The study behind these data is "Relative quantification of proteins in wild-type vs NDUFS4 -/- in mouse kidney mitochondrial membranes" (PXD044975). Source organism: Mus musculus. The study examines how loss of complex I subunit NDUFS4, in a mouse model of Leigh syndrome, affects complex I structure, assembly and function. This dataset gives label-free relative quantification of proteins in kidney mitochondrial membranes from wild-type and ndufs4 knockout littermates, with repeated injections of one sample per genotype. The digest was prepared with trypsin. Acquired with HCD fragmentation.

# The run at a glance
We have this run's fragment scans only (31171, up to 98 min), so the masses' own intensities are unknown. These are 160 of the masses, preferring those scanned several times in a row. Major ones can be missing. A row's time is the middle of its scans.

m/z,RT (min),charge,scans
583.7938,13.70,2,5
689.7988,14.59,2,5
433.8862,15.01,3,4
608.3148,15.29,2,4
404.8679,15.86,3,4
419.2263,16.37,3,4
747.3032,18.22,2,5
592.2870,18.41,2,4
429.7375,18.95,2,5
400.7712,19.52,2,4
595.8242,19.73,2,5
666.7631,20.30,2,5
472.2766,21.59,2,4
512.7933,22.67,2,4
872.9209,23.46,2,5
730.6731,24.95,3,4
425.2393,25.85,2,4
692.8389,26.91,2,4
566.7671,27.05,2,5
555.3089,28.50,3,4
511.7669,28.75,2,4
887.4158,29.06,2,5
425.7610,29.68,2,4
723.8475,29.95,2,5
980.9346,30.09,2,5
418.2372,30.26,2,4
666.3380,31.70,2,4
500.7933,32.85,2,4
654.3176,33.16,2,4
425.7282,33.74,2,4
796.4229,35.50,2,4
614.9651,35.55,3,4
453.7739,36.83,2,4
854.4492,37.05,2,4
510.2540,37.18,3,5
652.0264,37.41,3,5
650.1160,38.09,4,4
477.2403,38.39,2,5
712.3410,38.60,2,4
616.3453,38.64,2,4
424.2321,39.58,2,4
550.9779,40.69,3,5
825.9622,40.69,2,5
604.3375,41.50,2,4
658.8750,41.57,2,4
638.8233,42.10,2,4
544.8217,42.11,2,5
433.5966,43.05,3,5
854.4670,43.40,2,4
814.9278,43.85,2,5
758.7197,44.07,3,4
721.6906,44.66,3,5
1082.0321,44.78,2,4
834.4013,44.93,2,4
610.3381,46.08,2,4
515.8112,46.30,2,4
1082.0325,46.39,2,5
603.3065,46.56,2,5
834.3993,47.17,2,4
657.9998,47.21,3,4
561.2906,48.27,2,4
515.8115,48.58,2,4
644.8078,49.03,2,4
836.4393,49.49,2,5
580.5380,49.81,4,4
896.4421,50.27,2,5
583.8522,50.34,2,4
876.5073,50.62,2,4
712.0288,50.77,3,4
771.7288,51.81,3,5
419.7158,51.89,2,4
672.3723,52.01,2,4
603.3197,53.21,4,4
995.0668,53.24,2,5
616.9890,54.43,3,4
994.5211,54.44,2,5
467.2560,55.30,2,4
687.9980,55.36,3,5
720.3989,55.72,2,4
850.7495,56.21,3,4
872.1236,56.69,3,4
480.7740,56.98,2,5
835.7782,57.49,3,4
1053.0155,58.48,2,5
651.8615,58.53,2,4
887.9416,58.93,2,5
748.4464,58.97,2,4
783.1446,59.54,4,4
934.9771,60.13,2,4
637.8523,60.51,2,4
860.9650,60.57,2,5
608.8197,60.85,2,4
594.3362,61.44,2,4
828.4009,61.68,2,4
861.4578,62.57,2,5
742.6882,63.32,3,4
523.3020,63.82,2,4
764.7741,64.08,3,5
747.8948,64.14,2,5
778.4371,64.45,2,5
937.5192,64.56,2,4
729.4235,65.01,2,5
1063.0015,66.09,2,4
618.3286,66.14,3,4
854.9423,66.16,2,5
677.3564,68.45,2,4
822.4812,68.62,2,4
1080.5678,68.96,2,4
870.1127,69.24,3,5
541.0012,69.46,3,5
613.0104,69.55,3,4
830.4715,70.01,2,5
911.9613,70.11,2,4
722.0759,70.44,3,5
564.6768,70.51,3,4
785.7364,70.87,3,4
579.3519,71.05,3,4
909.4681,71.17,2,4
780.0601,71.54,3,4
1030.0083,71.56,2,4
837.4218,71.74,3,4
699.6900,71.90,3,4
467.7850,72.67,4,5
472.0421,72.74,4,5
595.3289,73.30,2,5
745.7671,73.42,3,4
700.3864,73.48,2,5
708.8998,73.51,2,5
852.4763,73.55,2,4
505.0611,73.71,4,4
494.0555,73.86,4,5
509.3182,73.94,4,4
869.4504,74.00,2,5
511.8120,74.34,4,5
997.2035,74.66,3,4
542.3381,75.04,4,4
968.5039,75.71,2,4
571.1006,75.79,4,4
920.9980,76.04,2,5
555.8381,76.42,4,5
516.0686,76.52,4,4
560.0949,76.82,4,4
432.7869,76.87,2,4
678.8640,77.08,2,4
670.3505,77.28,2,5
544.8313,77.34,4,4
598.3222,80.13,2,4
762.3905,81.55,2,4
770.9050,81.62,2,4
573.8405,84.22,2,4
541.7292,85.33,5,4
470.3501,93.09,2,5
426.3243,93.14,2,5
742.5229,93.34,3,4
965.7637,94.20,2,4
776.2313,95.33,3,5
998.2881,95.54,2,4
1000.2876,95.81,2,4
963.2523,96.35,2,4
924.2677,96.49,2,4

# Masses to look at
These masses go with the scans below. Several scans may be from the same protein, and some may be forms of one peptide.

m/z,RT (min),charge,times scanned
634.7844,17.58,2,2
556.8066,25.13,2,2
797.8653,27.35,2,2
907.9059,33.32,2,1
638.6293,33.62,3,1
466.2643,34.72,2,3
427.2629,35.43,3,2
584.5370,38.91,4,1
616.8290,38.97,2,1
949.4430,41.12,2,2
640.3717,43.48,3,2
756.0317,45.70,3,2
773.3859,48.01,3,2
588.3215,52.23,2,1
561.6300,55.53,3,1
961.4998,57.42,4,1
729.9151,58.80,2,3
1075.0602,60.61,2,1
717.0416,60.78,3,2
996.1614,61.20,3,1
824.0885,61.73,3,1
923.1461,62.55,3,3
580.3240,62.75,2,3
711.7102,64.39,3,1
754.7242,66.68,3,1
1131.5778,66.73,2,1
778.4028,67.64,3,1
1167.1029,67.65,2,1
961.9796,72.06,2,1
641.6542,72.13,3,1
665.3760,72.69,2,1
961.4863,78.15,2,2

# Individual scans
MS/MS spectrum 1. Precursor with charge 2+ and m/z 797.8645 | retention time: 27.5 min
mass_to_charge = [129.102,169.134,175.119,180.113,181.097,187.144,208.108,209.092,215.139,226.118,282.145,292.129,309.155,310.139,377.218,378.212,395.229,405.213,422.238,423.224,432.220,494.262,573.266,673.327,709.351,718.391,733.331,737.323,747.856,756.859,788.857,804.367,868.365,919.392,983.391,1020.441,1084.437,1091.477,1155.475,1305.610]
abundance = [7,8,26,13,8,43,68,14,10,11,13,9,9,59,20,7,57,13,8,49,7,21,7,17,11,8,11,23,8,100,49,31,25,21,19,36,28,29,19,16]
Assignment: QPTLATDMGTM(ox)QER
Assignment confidence: 95%
Also possible: nothing close
Peak annotations:
- 175.119: y1
- 187.144: internal TL-CO
- 208.108: b2-H2O
- 209.092: b2-NH3
- 215.139: internal TL
- 226.118: b2
- 309.155: b3-H2O
- 310.139: b3-NH3
- 422.238: b4-H2O
- 423.224: b4-NH3
- 432.220: y3
- 494.262: b5-NH3
- 673.327: y6-CH4SO
- 709.351: b7-H2O
- 737.323: y6
- 788.857: prec-H2O++
- 804.367: y7-CH4SO
- 868.365: y7
- 919.392: y8-CH4SO
- 983.391: y8
- 1020.441: y9-CH4SO
- 1084.437: y9
- 1091.477: y10-CH4SO
- 1155.475: y10
- 1305.610: y12-CH4SO

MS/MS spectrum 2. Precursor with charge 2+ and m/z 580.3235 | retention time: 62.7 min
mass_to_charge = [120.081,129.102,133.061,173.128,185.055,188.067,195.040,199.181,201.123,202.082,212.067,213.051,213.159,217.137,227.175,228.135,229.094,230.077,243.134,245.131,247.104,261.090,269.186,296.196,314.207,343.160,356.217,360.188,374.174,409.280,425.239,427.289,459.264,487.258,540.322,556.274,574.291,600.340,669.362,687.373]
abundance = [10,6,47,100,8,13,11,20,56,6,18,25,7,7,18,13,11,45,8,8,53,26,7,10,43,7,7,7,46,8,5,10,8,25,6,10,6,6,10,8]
Assignment: TVLIMELINN
Assignment confidence: 99%
Also possible: nothing close
Peak annotations:
- 133.061: y1
- 173.128: a2
- 199.181: internal LI-CO
- 201.123: b2
- 213.159: internal VL
- 217.137: internal IM-CO
- 227.175: internal LI
- 228.135: internal IN
- 229.094: y2-H2O
- 230.077: y2-NH3
- 243.134: internal EL
- 245.131: internal IM
- 247.104: y2
- 261.090: internal ME
- 296.196: b3-H2O
- 314.207: b3
- 343.160: y3-NH3
- 356.217: internal ELI
- 360.188: y3
- 374.174: internal IME
- 409.280: b4-H2O
- 427.289: b4
- 487.258: internal LIME
- 540.322: b5-H2O
- 669.362: b6-H2O
- 687.373: b6

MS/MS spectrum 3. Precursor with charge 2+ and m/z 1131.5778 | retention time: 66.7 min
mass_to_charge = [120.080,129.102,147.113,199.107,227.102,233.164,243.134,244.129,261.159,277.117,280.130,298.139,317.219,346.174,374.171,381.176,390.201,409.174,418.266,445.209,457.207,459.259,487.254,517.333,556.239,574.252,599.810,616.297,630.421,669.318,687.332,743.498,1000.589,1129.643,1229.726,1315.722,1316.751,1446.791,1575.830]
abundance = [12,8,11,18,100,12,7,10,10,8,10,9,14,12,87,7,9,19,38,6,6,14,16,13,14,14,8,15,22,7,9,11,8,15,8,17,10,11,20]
Assignment: EAPEFIEMSVEQEILVTGIK
Assignment confidence: 99%
Also possible: nothing close
Peak annotations:
- 120.080: F immonium
- 129.102: y1-H2O
- 147.113: y1
- 199.107: internal PE-CO
- 227.102: internal PE
- 233.164: internal FI-CO
- 243.134: internal IE
- 261.159: internal FI
- 277.117: internal EF
- 280.130: b3-H2O
- 298.139: b3
- 317.219: y3
- 374.171: internal PEF
- 390.201: internal EFI
- 409.174: b4-H2O
- 418.266: y4
- 445.209: internal APEF
- 487.254: internal PEFI
- 517.333: y5
- 556.239: b5-H2O
- 574.252: b5
- 616.297: internal PEFIE
- 630.421: y6
- 669.318: b6-H2O
- 687.332: b6
- 743.498: y7
- 1000.589: y9
- 1129.643: y10
- 1446.791: y13
- 1575.830: y14

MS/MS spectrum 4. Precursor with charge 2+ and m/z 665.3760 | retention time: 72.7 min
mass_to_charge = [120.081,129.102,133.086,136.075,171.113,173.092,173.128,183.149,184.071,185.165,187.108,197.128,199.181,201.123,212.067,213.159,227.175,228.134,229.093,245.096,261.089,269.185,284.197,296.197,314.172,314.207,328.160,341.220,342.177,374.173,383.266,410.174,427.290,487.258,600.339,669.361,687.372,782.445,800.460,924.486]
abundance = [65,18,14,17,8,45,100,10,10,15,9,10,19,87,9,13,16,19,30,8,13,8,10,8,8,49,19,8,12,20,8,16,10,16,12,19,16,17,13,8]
Relative to scan 2, the neutral mass is about 170.11 Da heavier. The peaks in common include scan 2's b2, b3, b4 and b6.
Assignment: TVLIMELINNVA
Assignment confidence: 85%
Also possible: nothing close
Peak annotations:
- 171.113: y2-H2O
- 173.128: a2
- 201.123: b2
- 296.197: b3-H2O
- 314.207: b3
- 328.160: internal NNV
- 341.220: internal LIN
- 342.177: internal INN
- 374.173: internal IME
- 427.290: b4
- 487.258: internal LIME
- 669.361: b6-H2O
- 687.372: b6
- 782.445: b7-H2O
- 800.460: b7

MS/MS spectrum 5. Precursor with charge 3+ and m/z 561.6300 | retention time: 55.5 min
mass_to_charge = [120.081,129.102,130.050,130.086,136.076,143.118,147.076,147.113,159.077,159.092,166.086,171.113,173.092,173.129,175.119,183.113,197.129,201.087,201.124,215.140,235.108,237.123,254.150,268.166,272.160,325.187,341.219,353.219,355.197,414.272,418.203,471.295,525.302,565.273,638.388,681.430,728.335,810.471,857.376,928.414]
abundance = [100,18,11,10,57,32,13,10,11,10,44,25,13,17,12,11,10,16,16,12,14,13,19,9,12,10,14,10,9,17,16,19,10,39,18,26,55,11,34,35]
Assignment: VALTGLTVAEYFRDQ
Assignment confidence: 95%
Also possible: nothing close
Peak annotations:
- 120.081: F immonium
- 130.050: y1-NH3
- 136.076: Y immonium
- 143.118: a2
- 147.076: y1
- 159.077: internal TG
- 171.113: b2
- 173.092: internal AE-CO
- 173.129: internal TV-CO
- 183.113: internal TV-H2O
- 197.129: internal LT-H2O
- 201.087: internal AE
- 201.124: internal TV
- 215.140: internal LT
- 254.150: internal LTG-H2O
- 272.160: internal LTG
- 418.203: y3
- 565.273: y4
- 638.388: b7-H2O
- 728.335: y5
- 857.376: y6
- 928.414: y7

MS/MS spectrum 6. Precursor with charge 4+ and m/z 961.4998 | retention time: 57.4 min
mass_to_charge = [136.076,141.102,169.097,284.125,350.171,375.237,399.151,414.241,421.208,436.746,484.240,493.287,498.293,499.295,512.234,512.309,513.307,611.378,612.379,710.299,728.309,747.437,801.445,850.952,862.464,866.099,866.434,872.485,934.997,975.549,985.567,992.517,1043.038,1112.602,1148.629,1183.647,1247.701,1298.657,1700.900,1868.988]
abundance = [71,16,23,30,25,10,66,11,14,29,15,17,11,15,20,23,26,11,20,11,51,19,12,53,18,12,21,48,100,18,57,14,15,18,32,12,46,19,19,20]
Assignment: KGSITSVQAIYVPADDLTDPAPATTFAHLDATTVLSR
Assignment confidence: 90%
Also possible: nothing close
Peak annotations:
- 136.076: Y immonium
- 169.097: b2-NH3
- 284.125: internal PAD
- 350.171: internal TTF
- 375.237: y3
- 399.151: internal PADD
- 421.208: internal ATTF
- 436.746: b9++
- 493.287: b10++
- 512.234: internal PADDL
- 747.437: y7
- 801.445: b8
- 850.952: y16++
- 862.464: y8
- 866.099: y25+++
- 866.434: y25+++ 13C
- 872.485: b9
- 934.997: y18++
- 975.549: y9
- 985.567: b10
- 992.517: y19++
- 1043.038: y20++
- 1112.602: y10
- 1148.629: b11
- 1183.647: y11
- 1247.701: b12
- 1298.657: y25++
- 1700.900: y16
- 1868.988: y18

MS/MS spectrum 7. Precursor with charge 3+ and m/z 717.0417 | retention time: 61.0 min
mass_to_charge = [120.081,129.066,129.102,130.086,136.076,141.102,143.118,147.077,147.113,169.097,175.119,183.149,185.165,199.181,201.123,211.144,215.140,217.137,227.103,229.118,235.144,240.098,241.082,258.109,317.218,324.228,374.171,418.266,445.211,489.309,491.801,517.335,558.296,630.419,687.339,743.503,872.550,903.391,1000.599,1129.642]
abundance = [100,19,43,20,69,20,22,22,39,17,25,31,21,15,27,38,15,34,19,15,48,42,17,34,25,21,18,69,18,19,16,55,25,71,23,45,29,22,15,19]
Against scan 3, this peptide measures about 113.04 Da lighter. Recurring here: that scan's y1, y3, y4, y5, y6, y7, y9 and y10.
Assignment: APEFIEM(ox)SVEQEILVTGIK
Assignment confidence: 99%
Also possible: nothing close
Peak annotations:
- 120.081: F immonium
- 129.102: y1-H2O
- 130.086: y1-NH3
- 141.102: a2
- 147.113: y1
- 169.097: b2
- 201.123: y4-NH3++
- 227.103: internal PE
- 229.118: internal VE
- 240.098: internal EQ-H2O
- 258.109: internal EQ
- 317.218: y3
- 374.171: internal PEF
- 418.266: y4
- 445.211: b4
- 491.801: y9-H2O++
- 517.335: y5
- 558.296: b5
- 630.419: y6
- 687.339: b6
- 743.503: y7
- 872.550: y8
- 903.391: b8-H2O
- 1000.599: y9
- 1129.642: y10

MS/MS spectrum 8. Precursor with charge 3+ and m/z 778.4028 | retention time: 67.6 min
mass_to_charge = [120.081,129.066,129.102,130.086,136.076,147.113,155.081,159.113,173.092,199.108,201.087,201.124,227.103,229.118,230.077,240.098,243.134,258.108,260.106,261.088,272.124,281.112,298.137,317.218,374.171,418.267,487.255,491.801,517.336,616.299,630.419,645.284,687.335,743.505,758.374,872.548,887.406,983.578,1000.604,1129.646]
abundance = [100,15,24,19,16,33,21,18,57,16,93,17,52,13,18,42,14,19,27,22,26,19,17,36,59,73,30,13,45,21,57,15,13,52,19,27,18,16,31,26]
Against scan 3, the neutral mass is about 71.05 Da heavier. Shared peaks include scan 3's y1, y3, y4, y5, y6, y7, y9 and y10. Shifted by that mass: that scan's b5 to 645.284 (b6 here), b6 to 758.374 (b7 here).
Assignment: AEAPEFIEMSVEQEILVTGIK
Assignment confidence: 99%
Also possible: nothing close
Peak annotations:
- 120.081: F immonium
- 129.102: y1-H2O
- 130.086: y1-NH3
- 147.113: y1
- 159.113: y3++
- 173.092: a2
- 199.108: internal PE-CO
- 201.087: b2
- 201.124: y4-NH3++
- 227.103: internal PE
- 229.118: internal VE
- 240.098: internal EQ-H2O
- 243.134: internal IE
- 258.108: internal EQ
- 261.088: internal EM
- 272.124: b3
- 317.218: y3
- 374.171: internal PEF
- 418.267: y4
- 487.255: internal PEFI
- 491.801: y9-H2O++
- 517.336: y5
- 616.299: internal PEFIE
- 630.419: y6
- 645.284: b6
- 743.505: y7
- 758.374: b7
- 872.548: y8
- 983.578: y9-NH3
- 1000.604: y9
- 1129.646: y10

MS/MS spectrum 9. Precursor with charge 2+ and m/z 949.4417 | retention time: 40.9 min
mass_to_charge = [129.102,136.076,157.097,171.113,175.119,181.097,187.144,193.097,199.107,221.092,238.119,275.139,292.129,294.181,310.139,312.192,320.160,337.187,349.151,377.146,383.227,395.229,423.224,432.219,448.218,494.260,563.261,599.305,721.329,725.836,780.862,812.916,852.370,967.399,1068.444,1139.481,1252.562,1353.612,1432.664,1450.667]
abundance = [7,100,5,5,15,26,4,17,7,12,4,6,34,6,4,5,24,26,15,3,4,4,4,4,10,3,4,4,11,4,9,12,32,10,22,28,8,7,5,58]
Assignment: VGYQPTLATDMGTMQER
Assignment confidence: 99%
Also possible: nothing close
Peak annotations:
- 129.102: a2
- 136.076: Y immonium
- 157.097: b2
- 171.113: internal PT-CO
- 175.119: y1
- 181.097: internal PT-H2O
- 193.097: internal GY-CO
- 199.107: internal PT
- 221.092: internal GY
- 292.129: internal YQ
- 294.181: internal PTL-H2O
- 312.192: internal PTL
- 320.160: b3
- 349.151: internal GYQ
- 383.227: internal PTLA
- 432.219: y3
- 448.218: b4
- 563.261: y4
- 599.305: internal PTLATD
- 721.329: y6
- 725.836: y13++
- 780.862: y14-H2O++
- 852.370: y7
- 967.399: y8
- 1068.444: y9
- 1139.481: y10
- 1252.562: y11
- 1353.612: y12
- 1432.664: y13-H2O
- 1450.667: y13

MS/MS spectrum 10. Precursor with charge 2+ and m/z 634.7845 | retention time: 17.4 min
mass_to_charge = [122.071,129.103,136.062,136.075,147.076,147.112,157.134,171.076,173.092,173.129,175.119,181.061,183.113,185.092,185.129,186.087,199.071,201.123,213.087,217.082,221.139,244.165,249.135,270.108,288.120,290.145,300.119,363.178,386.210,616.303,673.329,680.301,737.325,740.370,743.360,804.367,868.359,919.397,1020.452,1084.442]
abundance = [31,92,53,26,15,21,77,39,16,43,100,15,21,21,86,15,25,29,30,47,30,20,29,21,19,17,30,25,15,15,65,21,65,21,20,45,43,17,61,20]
Compared with scan 1, the neutral mass is about 326.16 Da lighter. Recurring here: that scan's y1, y6, y7 and y9.
Assignment: LATDMGTM(ox)QER
Assignment confidence: 99%
Also possible: nothing close
Peak annotations:
- 157.134: a2
- 175.119: y1
- 185.129: b2
- 270.108: internal ATD-H2O
- 288.120: internal ATD
- 616.303: y5-CH4SO
- 673.329: y6-CH4SO
- 680.301: y5
- 737.325: y6
- 804.367: y7-CH4SO
- 868.359: y7
- 919.397: y8-CH4SO
- 1084.442: y9

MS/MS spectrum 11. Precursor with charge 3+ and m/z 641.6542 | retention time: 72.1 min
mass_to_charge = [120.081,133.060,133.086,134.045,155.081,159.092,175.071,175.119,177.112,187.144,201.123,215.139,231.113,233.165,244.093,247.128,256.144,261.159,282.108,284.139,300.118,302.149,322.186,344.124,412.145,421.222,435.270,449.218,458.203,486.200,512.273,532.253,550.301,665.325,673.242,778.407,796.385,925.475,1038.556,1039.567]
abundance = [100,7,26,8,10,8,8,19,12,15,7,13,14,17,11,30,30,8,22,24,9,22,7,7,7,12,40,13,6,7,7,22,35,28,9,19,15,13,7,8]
Assignment: DQEGQDVLLFIDN(deam)IFR
Assignment confidence: 99%
Also possible: nothing close
Peak annotations:
- 120.081: F immonium
- 175.119: y1
- 233.165: internal LF-CO
- 244.093: b2
- 261.159: internal LF
- 322.186: y2
- 412.145: b4-H2O
- 435.270: y3
- 550.301: y4
- 665.325: y5
- 673.242: b6
- 778.407: y6
- 925.475: y7
- 1038.556: y8
- 1039.567: y8 13C

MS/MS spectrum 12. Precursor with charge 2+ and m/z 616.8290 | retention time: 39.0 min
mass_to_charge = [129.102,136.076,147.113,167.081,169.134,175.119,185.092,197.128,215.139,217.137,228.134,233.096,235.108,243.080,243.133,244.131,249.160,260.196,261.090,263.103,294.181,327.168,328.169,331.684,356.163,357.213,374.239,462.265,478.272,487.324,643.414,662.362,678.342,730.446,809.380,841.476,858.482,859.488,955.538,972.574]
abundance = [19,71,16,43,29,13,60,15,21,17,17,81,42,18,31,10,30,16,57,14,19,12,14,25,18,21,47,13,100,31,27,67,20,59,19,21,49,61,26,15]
Assignment: EMIESGVINLK
Assignment confidence: 99%
Also possible: nothing close
Peak annotations:
- 129.102: y1-H2O
- 147.113: y1
- 215.139: internal IE-CO
- 228.134: internal IN
- 233.096: a2
- 243.080: b2-H2O
- 243.133: internal IE
- 244.131: internal SGV
- 260.196: y2
- 261.090: b2
- 356.163: b3-H2O
- 357.213: y3-NH3
- 374.239: y3
- 478.272: y9-NH3++
- 487.324: y4
- 643.414: y6
- 730.446: y7
- 841.476: y8-H2O
- 859.488: y8
- 955.538: y9-NH3
- 972.574: y9

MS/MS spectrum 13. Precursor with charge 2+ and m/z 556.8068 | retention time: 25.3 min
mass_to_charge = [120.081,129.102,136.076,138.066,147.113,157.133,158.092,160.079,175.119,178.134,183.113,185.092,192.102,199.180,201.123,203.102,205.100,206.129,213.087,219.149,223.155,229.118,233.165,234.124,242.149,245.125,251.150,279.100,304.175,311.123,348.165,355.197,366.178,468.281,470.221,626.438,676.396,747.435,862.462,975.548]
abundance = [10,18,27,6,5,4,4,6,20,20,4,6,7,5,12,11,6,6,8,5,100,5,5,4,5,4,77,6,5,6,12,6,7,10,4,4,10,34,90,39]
Against scan 6, this peptide measures about 2730.37 Da lighter. Recurring here: scan 6's y7, y8 and y9.
Assignment: HLDATTVLSR
Assignment confidence: 99%
Also possible: nothing close
Peak annotations:
- 158.092: y1-NH3
- 175.119: y1
- 183.113: internal TV-H2O
- 185.092: internal TT-H2O
- 201.123: internal TV
- 203.102: internal TT
- 223.155: a2
- 229.118: internal LD
- 245.125: y2-NH3
- 251.150: b2
- 348.165: b3-H2O
- 366.178: b3
- 676.396: y6
- 747.435: y7
- 862.462: y8
- 975.548: y9

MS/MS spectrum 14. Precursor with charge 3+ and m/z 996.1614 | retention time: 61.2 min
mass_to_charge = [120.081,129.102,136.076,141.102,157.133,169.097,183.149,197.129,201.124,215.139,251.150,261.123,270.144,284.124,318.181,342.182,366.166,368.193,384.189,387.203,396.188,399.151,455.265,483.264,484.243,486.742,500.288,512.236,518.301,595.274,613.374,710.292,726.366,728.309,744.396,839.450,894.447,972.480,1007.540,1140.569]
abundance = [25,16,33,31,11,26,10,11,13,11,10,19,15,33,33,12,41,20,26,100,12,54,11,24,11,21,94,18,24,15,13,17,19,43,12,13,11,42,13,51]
Assignment: GSITSVQAIYVPADDLTDPAPATTFAHLD
Assignment confidence: 55%
Also possible: nothing close
Peak annotations:
- 120.081: F immonium
- 136.076: Y immonium
- 270.144: internal PAT
- 284.124: internal PAD
- 384.189: y3
- 399.151: internal PADD
- 486.742: y9++
- 512.236: internal PADDL
- 744.396: b8
- 972.480: y9
- 1140.569: y11

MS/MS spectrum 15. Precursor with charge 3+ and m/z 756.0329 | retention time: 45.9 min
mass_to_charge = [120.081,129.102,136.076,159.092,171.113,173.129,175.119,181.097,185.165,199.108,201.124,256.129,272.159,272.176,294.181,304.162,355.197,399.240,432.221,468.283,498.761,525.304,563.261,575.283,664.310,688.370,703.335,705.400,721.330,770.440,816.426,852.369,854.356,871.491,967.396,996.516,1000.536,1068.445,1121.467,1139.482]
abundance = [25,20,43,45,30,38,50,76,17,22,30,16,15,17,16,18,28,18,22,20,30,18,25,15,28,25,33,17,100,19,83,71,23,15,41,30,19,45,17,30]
Relative to scan 9, the neutral mass is about 368.21 Da heavier. The peaks in common include that scan's y1, y3, y4, y6, y7, y8, y9 and y10. Moved by the same mass: that scan's b2 to 525.304 (b6 here), b3 to 688.370 (b7 here), b4 to 816.426 (b8 here).
Assignment: IPSAVGYQPTLATDMGTMQER
Assignment confidence: 99%
Also possible: nothing close
Peak annotations:
- 136.076: Y immonium
- 171.113: internal AV
- 175.119: y1
- 181.097: internal PT-H2O
- 199.108: internal PT
- 256.129: internal PSA
- 304.162: y2
- 355.197: internal PSAV
- 432.221: y3
- 468.283: b5
- 525.304: b6
- 563.261: y4
- 575.283: internal PSAVGY
- 664.310: y5
- 688.370: b7
- 721.330: y6
- 816.426: b8
- 852.369: y7
- 967.396: y8
- 996.516: b10-H2O
- 1068.445: y9
- 1121.467: y10-H2O
- 1139.482: y10

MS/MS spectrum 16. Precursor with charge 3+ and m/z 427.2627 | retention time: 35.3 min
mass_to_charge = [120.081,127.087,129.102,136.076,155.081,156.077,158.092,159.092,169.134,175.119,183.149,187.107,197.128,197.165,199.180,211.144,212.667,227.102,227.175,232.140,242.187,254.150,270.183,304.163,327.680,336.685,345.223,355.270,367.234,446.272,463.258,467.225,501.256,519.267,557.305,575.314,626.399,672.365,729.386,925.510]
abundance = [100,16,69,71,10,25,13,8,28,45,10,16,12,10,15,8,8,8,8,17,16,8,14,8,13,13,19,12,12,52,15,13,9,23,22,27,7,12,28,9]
Assignment: IKIPVGPETLGR
Assignment confidence: 99%
Also possible: nothing close
Peak annotations:
- 127.087: internal GP-CO
- 155.081: internal GP
- 158.092: y1-NH3
- 169.134: b3-H2O++
- 175.119: y1
- 183.149: internal IP-CO
- 197.128: internal PV
- 211.144: internal IP
- 227.102: internal PE
- 232.140: y2
- 242.187: b2
- 254.150: internal PVG
- 327.680: y6-H2O++
- 336.685: y6++
- 345.223: y3
- 355.270: b3
- 367.234: internal IPVG
- 446.272: y4
- 463.258: y9++
- 557.305: y5-H2O
- 575.314: y5
- 672.365: y6
- 729.386: y7
- 925.510: y9

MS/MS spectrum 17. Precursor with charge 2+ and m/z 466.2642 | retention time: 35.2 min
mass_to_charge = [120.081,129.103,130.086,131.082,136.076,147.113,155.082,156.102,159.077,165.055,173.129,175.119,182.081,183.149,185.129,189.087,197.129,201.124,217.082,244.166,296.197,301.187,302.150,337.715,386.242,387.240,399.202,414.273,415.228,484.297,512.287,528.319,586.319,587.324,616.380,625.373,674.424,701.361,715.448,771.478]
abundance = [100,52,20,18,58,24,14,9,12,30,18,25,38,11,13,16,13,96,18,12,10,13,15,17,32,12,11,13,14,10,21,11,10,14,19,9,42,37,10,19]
Assignment: SEVSALLGR
Assignment confidence: 50%
Also possible: nothing close
Peak annotations:
- 175.119: y1
- 189.087: a2
- 217.082: b2
- 616.380: y6
- 715.448: y7

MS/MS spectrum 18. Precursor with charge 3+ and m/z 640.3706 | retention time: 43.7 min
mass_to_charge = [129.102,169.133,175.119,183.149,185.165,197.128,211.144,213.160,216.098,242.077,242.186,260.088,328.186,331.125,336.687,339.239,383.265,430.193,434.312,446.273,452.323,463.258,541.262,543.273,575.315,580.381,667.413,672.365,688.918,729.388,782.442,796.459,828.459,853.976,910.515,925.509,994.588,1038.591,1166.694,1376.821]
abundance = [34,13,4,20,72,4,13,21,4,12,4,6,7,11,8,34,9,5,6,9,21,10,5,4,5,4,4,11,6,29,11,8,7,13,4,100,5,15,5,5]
Relative to scan 16, the neutral mass is about 639.32 Da heavier. Shared peaks include that scan's y1, y4, y5, y6, y6++, y7, y9 and y9++. Shifted by that mass: that scan's b3 to 994.588 (b10 here).
Assignment: VLDSGAPIKIPVGPETLGR
Assignment confidence: 99%
Also possible: nothing close
Peak annotations:
- 169.133: internal PV-CO
- 175.119: y1
- 183.149: internal PI-CO
- 185.165: a2
- 197.128: internal PV
- 211.144: internal PI
- 213.160: b2
- 216.098: internal SGA
- 242.077: internal DSG-H2O
- 242.186: internal IK
- 260.088: internal DSG
- 328.186: b3
- 331.125: internal DSGA
- 336.687: y6++
- 339.239: internal PIK
- 446.273: y4
- 452.323: internal PIKI
- 463.258: y9++
- 543.273: b6
- 575.315: y5
- 672.365: y6
- 688.918: y13++
- 729.388: y7
- 796.459: y16++
- 828.459: y8
- 853.976: y17++
- 910.515: y18++
- 925.509: y9
- 994.588: b10
- 1038.591: y10
- 1166.694: y11
- 1376.821: y13

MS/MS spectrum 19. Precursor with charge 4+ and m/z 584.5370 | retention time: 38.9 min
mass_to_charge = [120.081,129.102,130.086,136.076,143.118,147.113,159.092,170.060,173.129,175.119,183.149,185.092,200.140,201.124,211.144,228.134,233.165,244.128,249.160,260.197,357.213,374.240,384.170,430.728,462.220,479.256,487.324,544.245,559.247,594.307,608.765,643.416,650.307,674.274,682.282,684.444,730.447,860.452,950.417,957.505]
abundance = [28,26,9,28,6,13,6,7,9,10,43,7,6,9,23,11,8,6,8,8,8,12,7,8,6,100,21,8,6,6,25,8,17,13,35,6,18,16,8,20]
Relative to scan 12, the neutral mass is about 1102.48 Da heavier. Recurring here: scan 12's y1, y2, y3, y4, y6 and y7.
Assignment: TREGN(deam)DLYHEM(ox)IESGVINLK
Assignment confidence: 90%
Also possible: nothing close
Peak annotations:
- 129.102: y1-H2O
- 130.086: y1-NH3
- 136.076: Y immonium
- 147.113: y1
- 244.128: internal SGV
- 260.197: y2
- 357.213: y3-NH3
- 374.240: y3
- 487.324: y4
- 544.245: b9++
- 559.247: b5
- 608.765: b10++
- 643.416: y6
- 674.274: b6
- 682.282: b11++
- 730.447: y7
- 950.417: b8

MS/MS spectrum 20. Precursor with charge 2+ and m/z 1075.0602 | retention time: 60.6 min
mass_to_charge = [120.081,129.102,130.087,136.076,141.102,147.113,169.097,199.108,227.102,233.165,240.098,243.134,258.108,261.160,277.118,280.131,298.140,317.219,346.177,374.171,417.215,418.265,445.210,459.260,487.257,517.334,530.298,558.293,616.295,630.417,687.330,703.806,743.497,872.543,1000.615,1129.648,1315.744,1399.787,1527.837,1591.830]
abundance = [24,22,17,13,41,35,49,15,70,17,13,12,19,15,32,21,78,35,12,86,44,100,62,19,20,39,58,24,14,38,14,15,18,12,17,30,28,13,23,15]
The same neutral mass as scan 7, in a different charge state and at about the same time. Shared peaks include that scan's y3, y4, y5, y6, y7, y8, y9 and y10.
Assignment: APEFIEM(ox)SVEQEILVTGIK
Assignment confidence: 99%
Also possible: nothing close
Peak annotations:
- 120.081: F immonium
- 129.102: y1-H2O
- 130.087: y1-NH3
- 141.102: a2
- 147.113: y1
- 169.097: b2
- 199.108: internal PE-CO
- 227.102: internal PE
- 233.165: internal FI-CO
- 240.098: internal EQ-H2O
- 243.134: internal IE
- 258.108: internal EQ
- 261.160: internal FI
- 277.118: internal EF
- 280.131: b3-H2O
- 298.140: b3
- 317.219: y3
- 374.171: internal PEF
- 417.215: a4
- 418.265: y4
- 445.210: b4
- 487.257: internal PEFI
- 517.334: y5
- 530.298: a5
- 558.293: b5
- 616.295: internal PEFIE
- 630.417: y6
- 687.330: b6
- 743.497: y7
- 872.543: y8
- 1000.615: y9
- 1129.648: y10
- 1315.744: y12
- 1591.830: y14

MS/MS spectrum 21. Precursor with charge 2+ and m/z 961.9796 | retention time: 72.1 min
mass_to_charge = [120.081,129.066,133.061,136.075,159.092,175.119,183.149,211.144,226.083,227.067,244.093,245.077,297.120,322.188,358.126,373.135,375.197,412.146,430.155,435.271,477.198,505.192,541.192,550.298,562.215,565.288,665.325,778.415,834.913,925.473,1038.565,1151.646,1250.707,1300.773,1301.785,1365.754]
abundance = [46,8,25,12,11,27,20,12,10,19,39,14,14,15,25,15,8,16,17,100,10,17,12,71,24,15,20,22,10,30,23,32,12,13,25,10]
Same neutral mass as scan 11, in a different charge state and at about the same time. Recurring here: scan 11's y1, y2, y3, y4, y5, y6, y7 and y8.
Assignment: DQEGQDVLLFIDN(deam)IFR
Assignment confidence: 99%
Also possible: nothing close
Peak annotations:
- 120.081: F immonium
- 175.119: y1
- 226.083: b2-H2O
- 227.067: b2-NH3
- 244.093: b2
- 322.188: y2
- 373.135: b3
- 412.146: b4-H2O
- 430.155: b4
- 435.271: y3
- 541.192: b5-NH3
- 550.298: y4
- 665.325: y5
- 778.415: y6
- 925.473: y7
- 1038.565: y8
- 1151.646: y9
- 1250.707: y10
- 1365.754: y11

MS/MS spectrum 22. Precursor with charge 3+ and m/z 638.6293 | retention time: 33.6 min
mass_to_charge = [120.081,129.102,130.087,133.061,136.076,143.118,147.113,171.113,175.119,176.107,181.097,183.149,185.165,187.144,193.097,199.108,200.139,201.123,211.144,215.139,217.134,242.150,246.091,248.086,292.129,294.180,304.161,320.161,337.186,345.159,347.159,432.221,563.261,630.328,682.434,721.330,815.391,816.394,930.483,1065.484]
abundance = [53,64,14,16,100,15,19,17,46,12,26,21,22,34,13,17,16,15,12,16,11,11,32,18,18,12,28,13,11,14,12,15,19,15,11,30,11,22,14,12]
Compared with scan 9, this peptide measures about 16.00 Da heavier. Shared peaks include scan 9's b3, y1, y3, y4 and y6.
Assignment: VGYQPTLATDM(ox)GTMQER
Assignment confidence: 90%
Also possible: nothing close
Peak annotations:
- 129.102: a2
- 136.076: Y immonium
- 175.119: y1
- 304.161: y2
- 320.161: b3
- 432.221: y3
- 563.261: y4
- 721.330: y6

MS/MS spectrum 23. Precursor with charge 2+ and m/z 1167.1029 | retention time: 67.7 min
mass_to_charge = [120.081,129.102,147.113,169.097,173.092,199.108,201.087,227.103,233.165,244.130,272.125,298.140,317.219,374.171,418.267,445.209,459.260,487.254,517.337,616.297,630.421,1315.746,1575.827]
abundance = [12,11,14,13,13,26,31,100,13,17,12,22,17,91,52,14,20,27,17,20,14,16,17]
Same neutral mass as scan 8, at another charge and at about the same time. Shared peaks include that scan's b2, b3, y1, y3, y4, y5 and y6.
Assignment: AEAPEFIEMSVEQEILVTGIK
Assignment confidence: 90%
Also possible: nothing close
Peak annotations:
- 120.081: F immonium
- 129.102: y1-H2O
- 147.113: y1
- 173.092: a2
- 201.087: b2
- 244.130: a3
- 272.125: b3
- 298.140: internal EAP
- 317.219: y3
- 374.171: internal PEF
- 418.267: y4
- 445.209: internal APEF
- 487.254: internal PEFI
- 517.337: y5
- 616.297: internal PEFIE
- 630.421: y6
- 1315.746: y12
- 1575.827: y14

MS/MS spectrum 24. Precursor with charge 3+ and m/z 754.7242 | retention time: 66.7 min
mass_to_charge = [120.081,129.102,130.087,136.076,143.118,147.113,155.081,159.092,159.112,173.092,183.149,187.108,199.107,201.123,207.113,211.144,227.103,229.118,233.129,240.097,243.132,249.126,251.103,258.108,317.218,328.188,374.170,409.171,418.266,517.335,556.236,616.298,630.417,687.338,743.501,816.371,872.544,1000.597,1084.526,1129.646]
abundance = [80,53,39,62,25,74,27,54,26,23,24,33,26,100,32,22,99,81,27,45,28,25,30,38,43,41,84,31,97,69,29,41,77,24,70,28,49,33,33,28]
The same neutral mass as scan 3, in a different charge state and at about the same time. The peaks in common include scan 3's y1, y3, y4, y5, y6, y7, y9 and y10.
Assignment: EAPEFIEMSVEQEILVTGIK
Assignment confidence: 99%
Also possible: nothing close
Peak annotations:
- 120.081: F immonium
- 129.102: y1-H2O
- 130.087: y1-NH3
- 147.113: y1
- 159.112: y3++
- 173.092: a2
- 187.108: internal SV
- 199.107: internal PE-CO
- 201.123: y4-NH3++
- 227.103: internal PE
- 229.118: internal VE
- 240.097: internal EQ-H2O
- 243.132: internal IE
- 258.108: internal EQ
- 317.218: y3
- 374.170: internal PEF
- 409.171: b4-H2O
- 418.266: y4
- 517.335: y5
- 556.236: b5-H2O
- 616.298: internal PEFIE
- 630.417: y6
- 687.338: b6
- 743.501: y7
- 816.371: b7
- 872.544: y8
- 1000.597: y9
- 1129.646: y10

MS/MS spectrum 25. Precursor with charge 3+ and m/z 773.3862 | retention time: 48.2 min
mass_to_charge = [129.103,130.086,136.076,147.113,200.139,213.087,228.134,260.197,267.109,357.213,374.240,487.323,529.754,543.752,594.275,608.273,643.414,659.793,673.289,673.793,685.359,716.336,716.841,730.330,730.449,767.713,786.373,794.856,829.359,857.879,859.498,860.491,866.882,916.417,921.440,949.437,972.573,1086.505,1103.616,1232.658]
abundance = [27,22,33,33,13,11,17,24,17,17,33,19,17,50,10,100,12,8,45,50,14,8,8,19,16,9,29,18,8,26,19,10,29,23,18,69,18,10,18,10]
Compared with scan 12, the neutral mass is about 1085.49 Da heavier. Recurring here: that scan's y1, y2, y3, y4, y6, y7 and y9.
Assignment: TREGNDLYHEMIESGVINLK
Assignment confidence: 99%
Also possible: nothing close
Peak annotations:
- 129.103: y1-H2O
- 130.086: y1-NH3
- 136.076: Y immonium
- 147.113: y1
- 200.139: internal IN-CO
- 228.134: internal IN
- 260.197: y2
- 267.109: internal HE
- 357.213: y3-NH3
- 374.240: y3
- 487.323: y4
- 543.752: b9++
- 608.273: b10++
- 643.414: y6
- 673.289: b6
- 673.793: b11++
- 685.359: y12++
- 730.330: b12++
- 730.449: y7
- 767.713: prec-NH3+++
- 786.373: b7
- 794.856: b13++
- 829.359: b14-H2O++
- 857.879: b15-H2O++
- 866.882: b15++
- 916.417: b16++
- 921.440: a8
- 949.437: b8
- 972.573: y9
- 1086.505: b9
- 1103.616: y10
- 1232.658: y11

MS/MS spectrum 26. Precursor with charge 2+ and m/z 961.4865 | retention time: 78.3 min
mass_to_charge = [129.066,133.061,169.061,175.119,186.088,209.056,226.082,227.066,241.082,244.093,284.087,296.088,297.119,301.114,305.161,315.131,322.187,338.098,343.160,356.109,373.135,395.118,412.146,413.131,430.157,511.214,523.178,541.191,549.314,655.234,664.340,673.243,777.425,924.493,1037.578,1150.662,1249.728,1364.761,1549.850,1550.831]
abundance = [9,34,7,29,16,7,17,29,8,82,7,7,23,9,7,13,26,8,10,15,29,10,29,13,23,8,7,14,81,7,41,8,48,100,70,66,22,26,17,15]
Against scan 11, this peptide measures about 0.98 Da lighter. The peaks in common include that scan's b2, b6, y1 and y2. Shifted by that mass: scan 11's y4 to 549.314, y5 to 664.340, y6 to 777.425, y7 to 924.493, y8 to 1037.578.
Assignment: DQEGQDVLLFIDNIFR
Assignment confidence: 98%
Also possible: nothing close
Peak annotations:
- 175.119: y1
- 186.088: internal GQ
- 226.082: b2-H2O
- 227.066: b2-NH3
- 244.093: b2
- 297.119: internal QEG-H2O
- 301.114: internal GQD
- 305.161: y2-NH3
- 315.131: internal QEG
- 322.187: y2
- 343.160: internal QDV
- 356.109: b3-NH3
- 373.135: b3
- 412.146: b4-H2O
- 413.131: b4-NH3
- 430.157: b4
- 541.191: b5-NH3
- 549.314: y4
- 655.234: b6-H2O
- 664.340: y5
- 673.243: b6
- 777.425: y6
- 924.493: y7
- 1037.578: y8
- 1150.662: y9
- 1249.728: y10
- 1364.761: y11
- 1549.850: y13

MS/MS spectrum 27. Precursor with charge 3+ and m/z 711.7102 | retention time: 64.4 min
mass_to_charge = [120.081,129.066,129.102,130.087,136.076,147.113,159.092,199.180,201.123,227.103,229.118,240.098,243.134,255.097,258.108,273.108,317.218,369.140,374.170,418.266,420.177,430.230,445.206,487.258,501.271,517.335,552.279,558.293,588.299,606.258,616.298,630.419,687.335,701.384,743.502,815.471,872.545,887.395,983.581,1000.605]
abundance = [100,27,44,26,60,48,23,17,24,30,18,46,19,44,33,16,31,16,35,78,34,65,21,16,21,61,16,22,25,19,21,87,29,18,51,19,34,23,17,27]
Compared with scan 7, the neutral mass is about 15.99 Da lighter. Recurring here: scan 7's y1, y3, y4, y5, y6, y7, y8 and y9.
Assignment: APEFIEMSVEQEILVTGIK
Assignment confidence: 99%
Also possible: nothing close
Peak annotations:
- 120.081: F immonium
- 129.102: y1-H2O
- 130.087: y1-NH3
- 147.113: y1
- 201.123: y4-NH3++
- 227.103: internal PE
- 229.118: internal VE
- 240.098: internal EQ-H2O
- 243.134: internal IE
- 258.108: internal EQ
- 317.218: y3
- 374.170: internal PEF
- 418.266: y4
- 445.206: b4
- 487.258: internal PEFI
- 517.335: y5
- 558.293: b5
- 616.298: internal PEFIE
- 630.419: y6
- 687.335: b6
- 743.502: y7
- 872.545: y8
- 887.395: b8-H2O
- 983.581: y9-NH3
- 1000.605: y9

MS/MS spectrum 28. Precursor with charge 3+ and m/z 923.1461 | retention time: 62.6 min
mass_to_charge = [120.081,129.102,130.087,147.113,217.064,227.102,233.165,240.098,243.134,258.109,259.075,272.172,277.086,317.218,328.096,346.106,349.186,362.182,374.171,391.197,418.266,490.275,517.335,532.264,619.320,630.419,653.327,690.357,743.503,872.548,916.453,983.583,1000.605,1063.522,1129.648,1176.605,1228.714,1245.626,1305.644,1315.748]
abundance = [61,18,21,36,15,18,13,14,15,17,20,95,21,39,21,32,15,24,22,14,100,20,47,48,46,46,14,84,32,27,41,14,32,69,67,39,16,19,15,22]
Against scan 20, the neutral mass is about 618.31 Da heavier. Recurring here: scan 20's y4, y5, y6, y7, y8, y9, y10 and y12. Shifted by that mass: that scan's b3 to 916.453 (b9 here), b4 to 1063.522 (b10 here), b5 to 1176.605 (b11 here), b6 to 1305.644 (b12 here).
Assignment: APIHAEAPEFIEM(ox)SVEQEILVTGIK
Assignment confidence: 99%
Also possible: nothing close
Peak annotations:
- 120.081: F immonium
- 129.102: y1-H2O
- 130.087: y1-NH3
- 147.113: y1
- 227.102: internal PE
- 240.098: internal EQ-H2O
- 243.134: internal IE
- 258.109: internal EQ
- 259.075: internal EM(ox)-H2O
- 277.086: internal EM(ox)
- 317.218: y3
- 374.171: internal PEF
- 418.266: y4
- 490.275: b5
- 517.335: y5
- 532.264: b10++
- 619.320: b6
- 630.419: y6
- 653.327: b12++
- 690.357: b7
- 743.503: y7
- 872.548: y8
- 916.453: b9
- 983.583: y9-NH3
- 1000.605: y9
- 1063.522: b10
- 1129.648: y10
- 1176.605: b11
- 1228.714: y11
- 1245.626: b23-H2O++
- 1305.644: b12
- 1315.748: y12

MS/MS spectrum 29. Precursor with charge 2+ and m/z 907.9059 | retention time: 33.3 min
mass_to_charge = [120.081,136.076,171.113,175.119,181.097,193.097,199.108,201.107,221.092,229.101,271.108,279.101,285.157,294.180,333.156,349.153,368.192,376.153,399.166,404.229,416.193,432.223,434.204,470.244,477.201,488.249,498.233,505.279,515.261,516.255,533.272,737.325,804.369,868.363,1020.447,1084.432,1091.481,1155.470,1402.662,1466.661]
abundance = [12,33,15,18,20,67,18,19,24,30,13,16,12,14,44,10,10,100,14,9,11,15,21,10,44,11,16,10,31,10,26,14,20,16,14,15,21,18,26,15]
Against scan 22, this peptide measures about 99.07 Da lighter. The peaks in common include scan 22's y1 and y3. Moved by the same mass: that scan's b3 to 221.092 (b2 here).
Assignment: GYQPTLATDMGTM(ox)QER
Assignment confidence: 95%
Also possible: nothing close
Peak annotations:
- 136.076: Y immonium
- 175.119: y1
- 193.097: a2
- 221.092: b2
- 349.153: b3
- 432.223: y3
- 515.261: y4-CH4SO
- 737.325: y6
- 804.369: y7-CH4SO
- 868.363: y7
- 1020.447: y9-CH4SO
- 1084.432: y9
- 1091.481: y10-CH4SO
- 1155.470: y10
- 1402.662: y13-CH4SO
- 1466.661: y13

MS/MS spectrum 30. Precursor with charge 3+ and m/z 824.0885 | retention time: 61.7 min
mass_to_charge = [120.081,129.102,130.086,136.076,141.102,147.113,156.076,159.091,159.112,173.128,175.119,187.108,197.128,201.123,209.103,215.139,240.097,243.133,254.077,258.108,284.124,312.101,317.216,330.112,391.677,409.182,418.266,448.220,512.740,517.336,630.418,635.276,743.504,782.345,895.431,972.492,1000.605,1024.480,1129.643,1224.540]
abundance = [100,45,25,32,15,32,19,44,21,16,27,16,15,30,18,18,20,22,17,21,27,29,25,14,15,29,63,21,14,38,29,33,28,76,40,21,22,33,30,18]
Against scan 23, the neutral mass is about 137.05 Da heavier. Shared peaks include scan 23's y1, y3, y4, y5 and y6. Moved by the same mass: that scan's b3 to 409.182 (b4 here).
Assignment: HAEAPEFIEMSVEQEILVTGIK
Assignment confidence: 99%
Also possible: nothing close
Peak annotations:
- 120.081: F immonium
- 129.102: y1-H2O
- 130.086: y1-NH3
- 147.113: y1
- 159.112: y3++
- 187.108: internal SV
- 201.123: y4-NH3++
- 209.103: b2
- 215.139: internal IE-CO
- 240.097: internal EQ-H2O
- 243.133: internal IE
- 258.108: internal EQ
- 317.216: y3
- 391.677: b7++
- 409.182: b4
- 418.266: y4
- 448.220: b8++
- 512.740: b9++
- 517.336: y5
- 630.418: y6
- 635.276: b6
- 743.504: y7
- 782.345: b7
- 895.431: b8
- 1000.605: y9
- 1024.480: b9
- 1129.643: y10
- 1224.540: b11-H2O

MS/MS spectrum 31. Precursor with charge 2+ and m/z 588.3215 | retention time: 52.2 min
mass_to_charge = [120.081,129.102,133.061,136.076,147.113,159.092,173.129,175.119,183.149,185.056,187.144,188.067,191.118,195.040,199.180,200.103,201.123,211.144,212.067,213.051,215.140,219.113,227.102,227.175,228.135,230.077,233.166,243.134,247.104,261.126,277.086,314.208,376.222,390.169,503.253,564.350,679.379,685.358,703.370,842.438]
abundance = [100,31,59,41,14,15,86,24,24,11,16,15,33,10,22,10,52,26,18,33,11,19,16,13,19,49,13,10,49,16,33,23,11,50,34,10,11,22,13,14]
Compared with scan 2, the neutral mass is about 16.00 Da heavier. The peaks in common include scan 2's b2, b3, y1 and y2. Shifted by that mass: scan 2's b6 to 703.370.
Assignment: TVLIM(ox)ELINN
Assignment confidence: 99%
Also possible: nothing close
Peak annotations:
- 133.061: y1
- 173.129: a2
- 201.123: b2
- 230.077: y2-NH3
- 247.104: y2
- 314.208: b3
- 390.169: internal IM(ox)E
- 503.253: internal LIM(ox)E
- 685.358: b6-H2O
- 703.370: b6

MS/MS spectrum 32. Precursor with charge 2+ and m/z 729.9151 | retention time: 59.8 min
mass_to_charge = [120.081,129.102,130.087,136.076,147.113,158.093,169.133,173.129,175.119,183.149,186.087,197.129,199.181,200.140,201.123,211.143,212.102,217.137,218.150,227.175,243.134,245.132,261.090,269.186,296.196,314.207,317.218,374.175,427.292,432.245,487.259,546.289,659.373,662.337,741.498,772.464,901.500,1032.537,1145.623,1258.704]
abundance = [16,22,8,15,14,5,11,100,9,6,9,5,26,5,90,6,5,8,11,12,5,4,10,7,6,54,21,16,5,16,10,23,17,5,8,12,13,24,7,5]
Against scan 4, the neutral mass is about 129.08 Da heavier. The peaks in common include scan 4's b2, b3 and b4.
Assignment: TVLIMELINN(deam)VAK
Assignment confidence: 98%
Also possible: nothing close
Peak annotations:
- 129.102: y1-H2O
- 130.087: y1-NH3
- 147.113: y1
- 173.129: a2
- 199.181: internal LI-CO
- 200.140: y2-H2O
- 201.123: b2
- 217.137: internal IM-CO
- 218.150: y2
- 227.175: internal LI
- 243.134: internal EL
- 245.132: internal IM
- 261.090: internal ME
- 296.196: b3-H2O
- 314.207: b3
- 317.218: y3
- 374.175: internal IME
- 427.292: b4
- 432.245: y4
- 487.259: internal LIME
- 546.289: y5
- 659.373: y6
- 772.464: y7
- 901.500: y8
- 1032.537: y9
- 1145.623: y10
- 1258.704: y11

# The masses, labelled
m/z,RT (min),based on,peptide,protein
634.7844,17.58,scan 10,LATDMGTM(ox)QER,Atp5f1b
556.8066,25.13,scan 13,HLDATTVLSR,Atp5f1b
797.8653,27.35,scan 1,QPTLATDMGTM(ox)QER,Atp5f1b
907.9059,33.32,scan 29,GYQPTLATDMGTM(ox)QER,Atp5f1b
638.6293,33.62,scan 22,VGYQPTLATDM(ox)GTMQER,Atp5f1b
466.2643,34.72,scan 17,SEVSALLGR (only a guess),"Atp5f1b, if the peptide is right"
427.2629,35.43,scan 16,IKIPVGPETLGR,Atp5f1b
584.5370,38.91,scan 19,TREGN(deam)DLYHEM(ox)IESGVINLK,Atp5f1b
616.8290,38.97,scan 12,EMIESGVINLK,Atp5f1b
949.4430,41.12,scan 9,VGYQPTLATDMGTMQER,Atp5f1b
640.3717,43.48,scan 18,VLDSGAPIKIPVGPETLGR,Atp5f1b
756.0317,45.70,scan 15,IPSAVGYQPTLATDMGTMQER,Atp5f1b
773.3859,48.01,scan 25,TREGNDLYHEMIESGVINLK,Atp5f1b
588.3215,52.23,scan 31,TVLIM(ox)ELINN,Atp5f1b
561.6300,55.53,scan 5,VALTGLTVAEYFRDQ,Atp5f1b
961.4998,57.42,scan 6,KGSITSVQAIYVPADDLTDPAPATTFAHLDATTVLSR,Atp5f1b
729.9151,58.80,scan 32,TVLIMELINN(deam)VAK,Atp5f1b
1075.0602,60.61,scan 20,APEFIEM(ox)SVEQEILVTGIK,Atp5f1b
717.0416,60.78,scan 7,APEFIEM(ox)SVEQEILVTGIK,Atp5f1b
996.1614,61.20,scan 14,GSITSVQAIYVPADDLTDPAPATTFAHLD (uncertain),"Atp5f1b, if the peptide is right"
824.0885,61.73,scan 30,HAEAPEFIEMSVEQEILVTGIK,Atp5f1b
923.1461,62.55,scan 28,APIHAEAPEFIEM(ox)SVEQEILVTGIK,Atp5f1b
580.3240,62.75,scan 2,TVLIMELINN,Atp5f1b
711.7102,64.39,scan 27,APEFIEMSVEQEILVTGIK,Atp5f1b
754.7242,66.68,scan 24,EAPEFIEMSVEQEILVTGIK,Atp5f1b
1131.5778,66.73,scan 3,EAPEFIEMSVEQEILVTGIK,Atp5f1b
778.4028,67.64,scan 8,AEAPEFIEMSVEQEILVTGIK,Atp5f1b
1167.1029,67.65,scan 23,AEAPEFIEMSVEQEILVTGIK,Atp5f1b
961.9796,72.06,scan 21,DQEGQDVLLFIDN(deam)IFR,Atp5f1b
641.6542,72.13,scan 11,DQEGQDVLLFIDN(deam)IFR,Atp5f1b
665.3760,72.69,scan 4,TVLIMELINNVA,Atp5f1b
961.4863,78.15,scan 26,DQEGQDVLLFIDNIFR,Atp5f1b

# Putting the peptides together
- Scans 1, 2, 3, 4, 5, 6, 7, 8, 9, 10, 11, 12, 13, 15, 16, 18, 19, 20, 21, 22, 23, 24, 25, 26, 27, 28, 29, 30, 31 and 32: 21 peptides of ATP synthase F(1) complex catalytic subunit beta, mitochondrial (Atp5f1b, P56480). These scans cover residues 125-143, 164-188, 213-225, 240-259, 282-310, 325-345 and 351-387 of its 529 residues. Scans 14 and 17 may belong here too.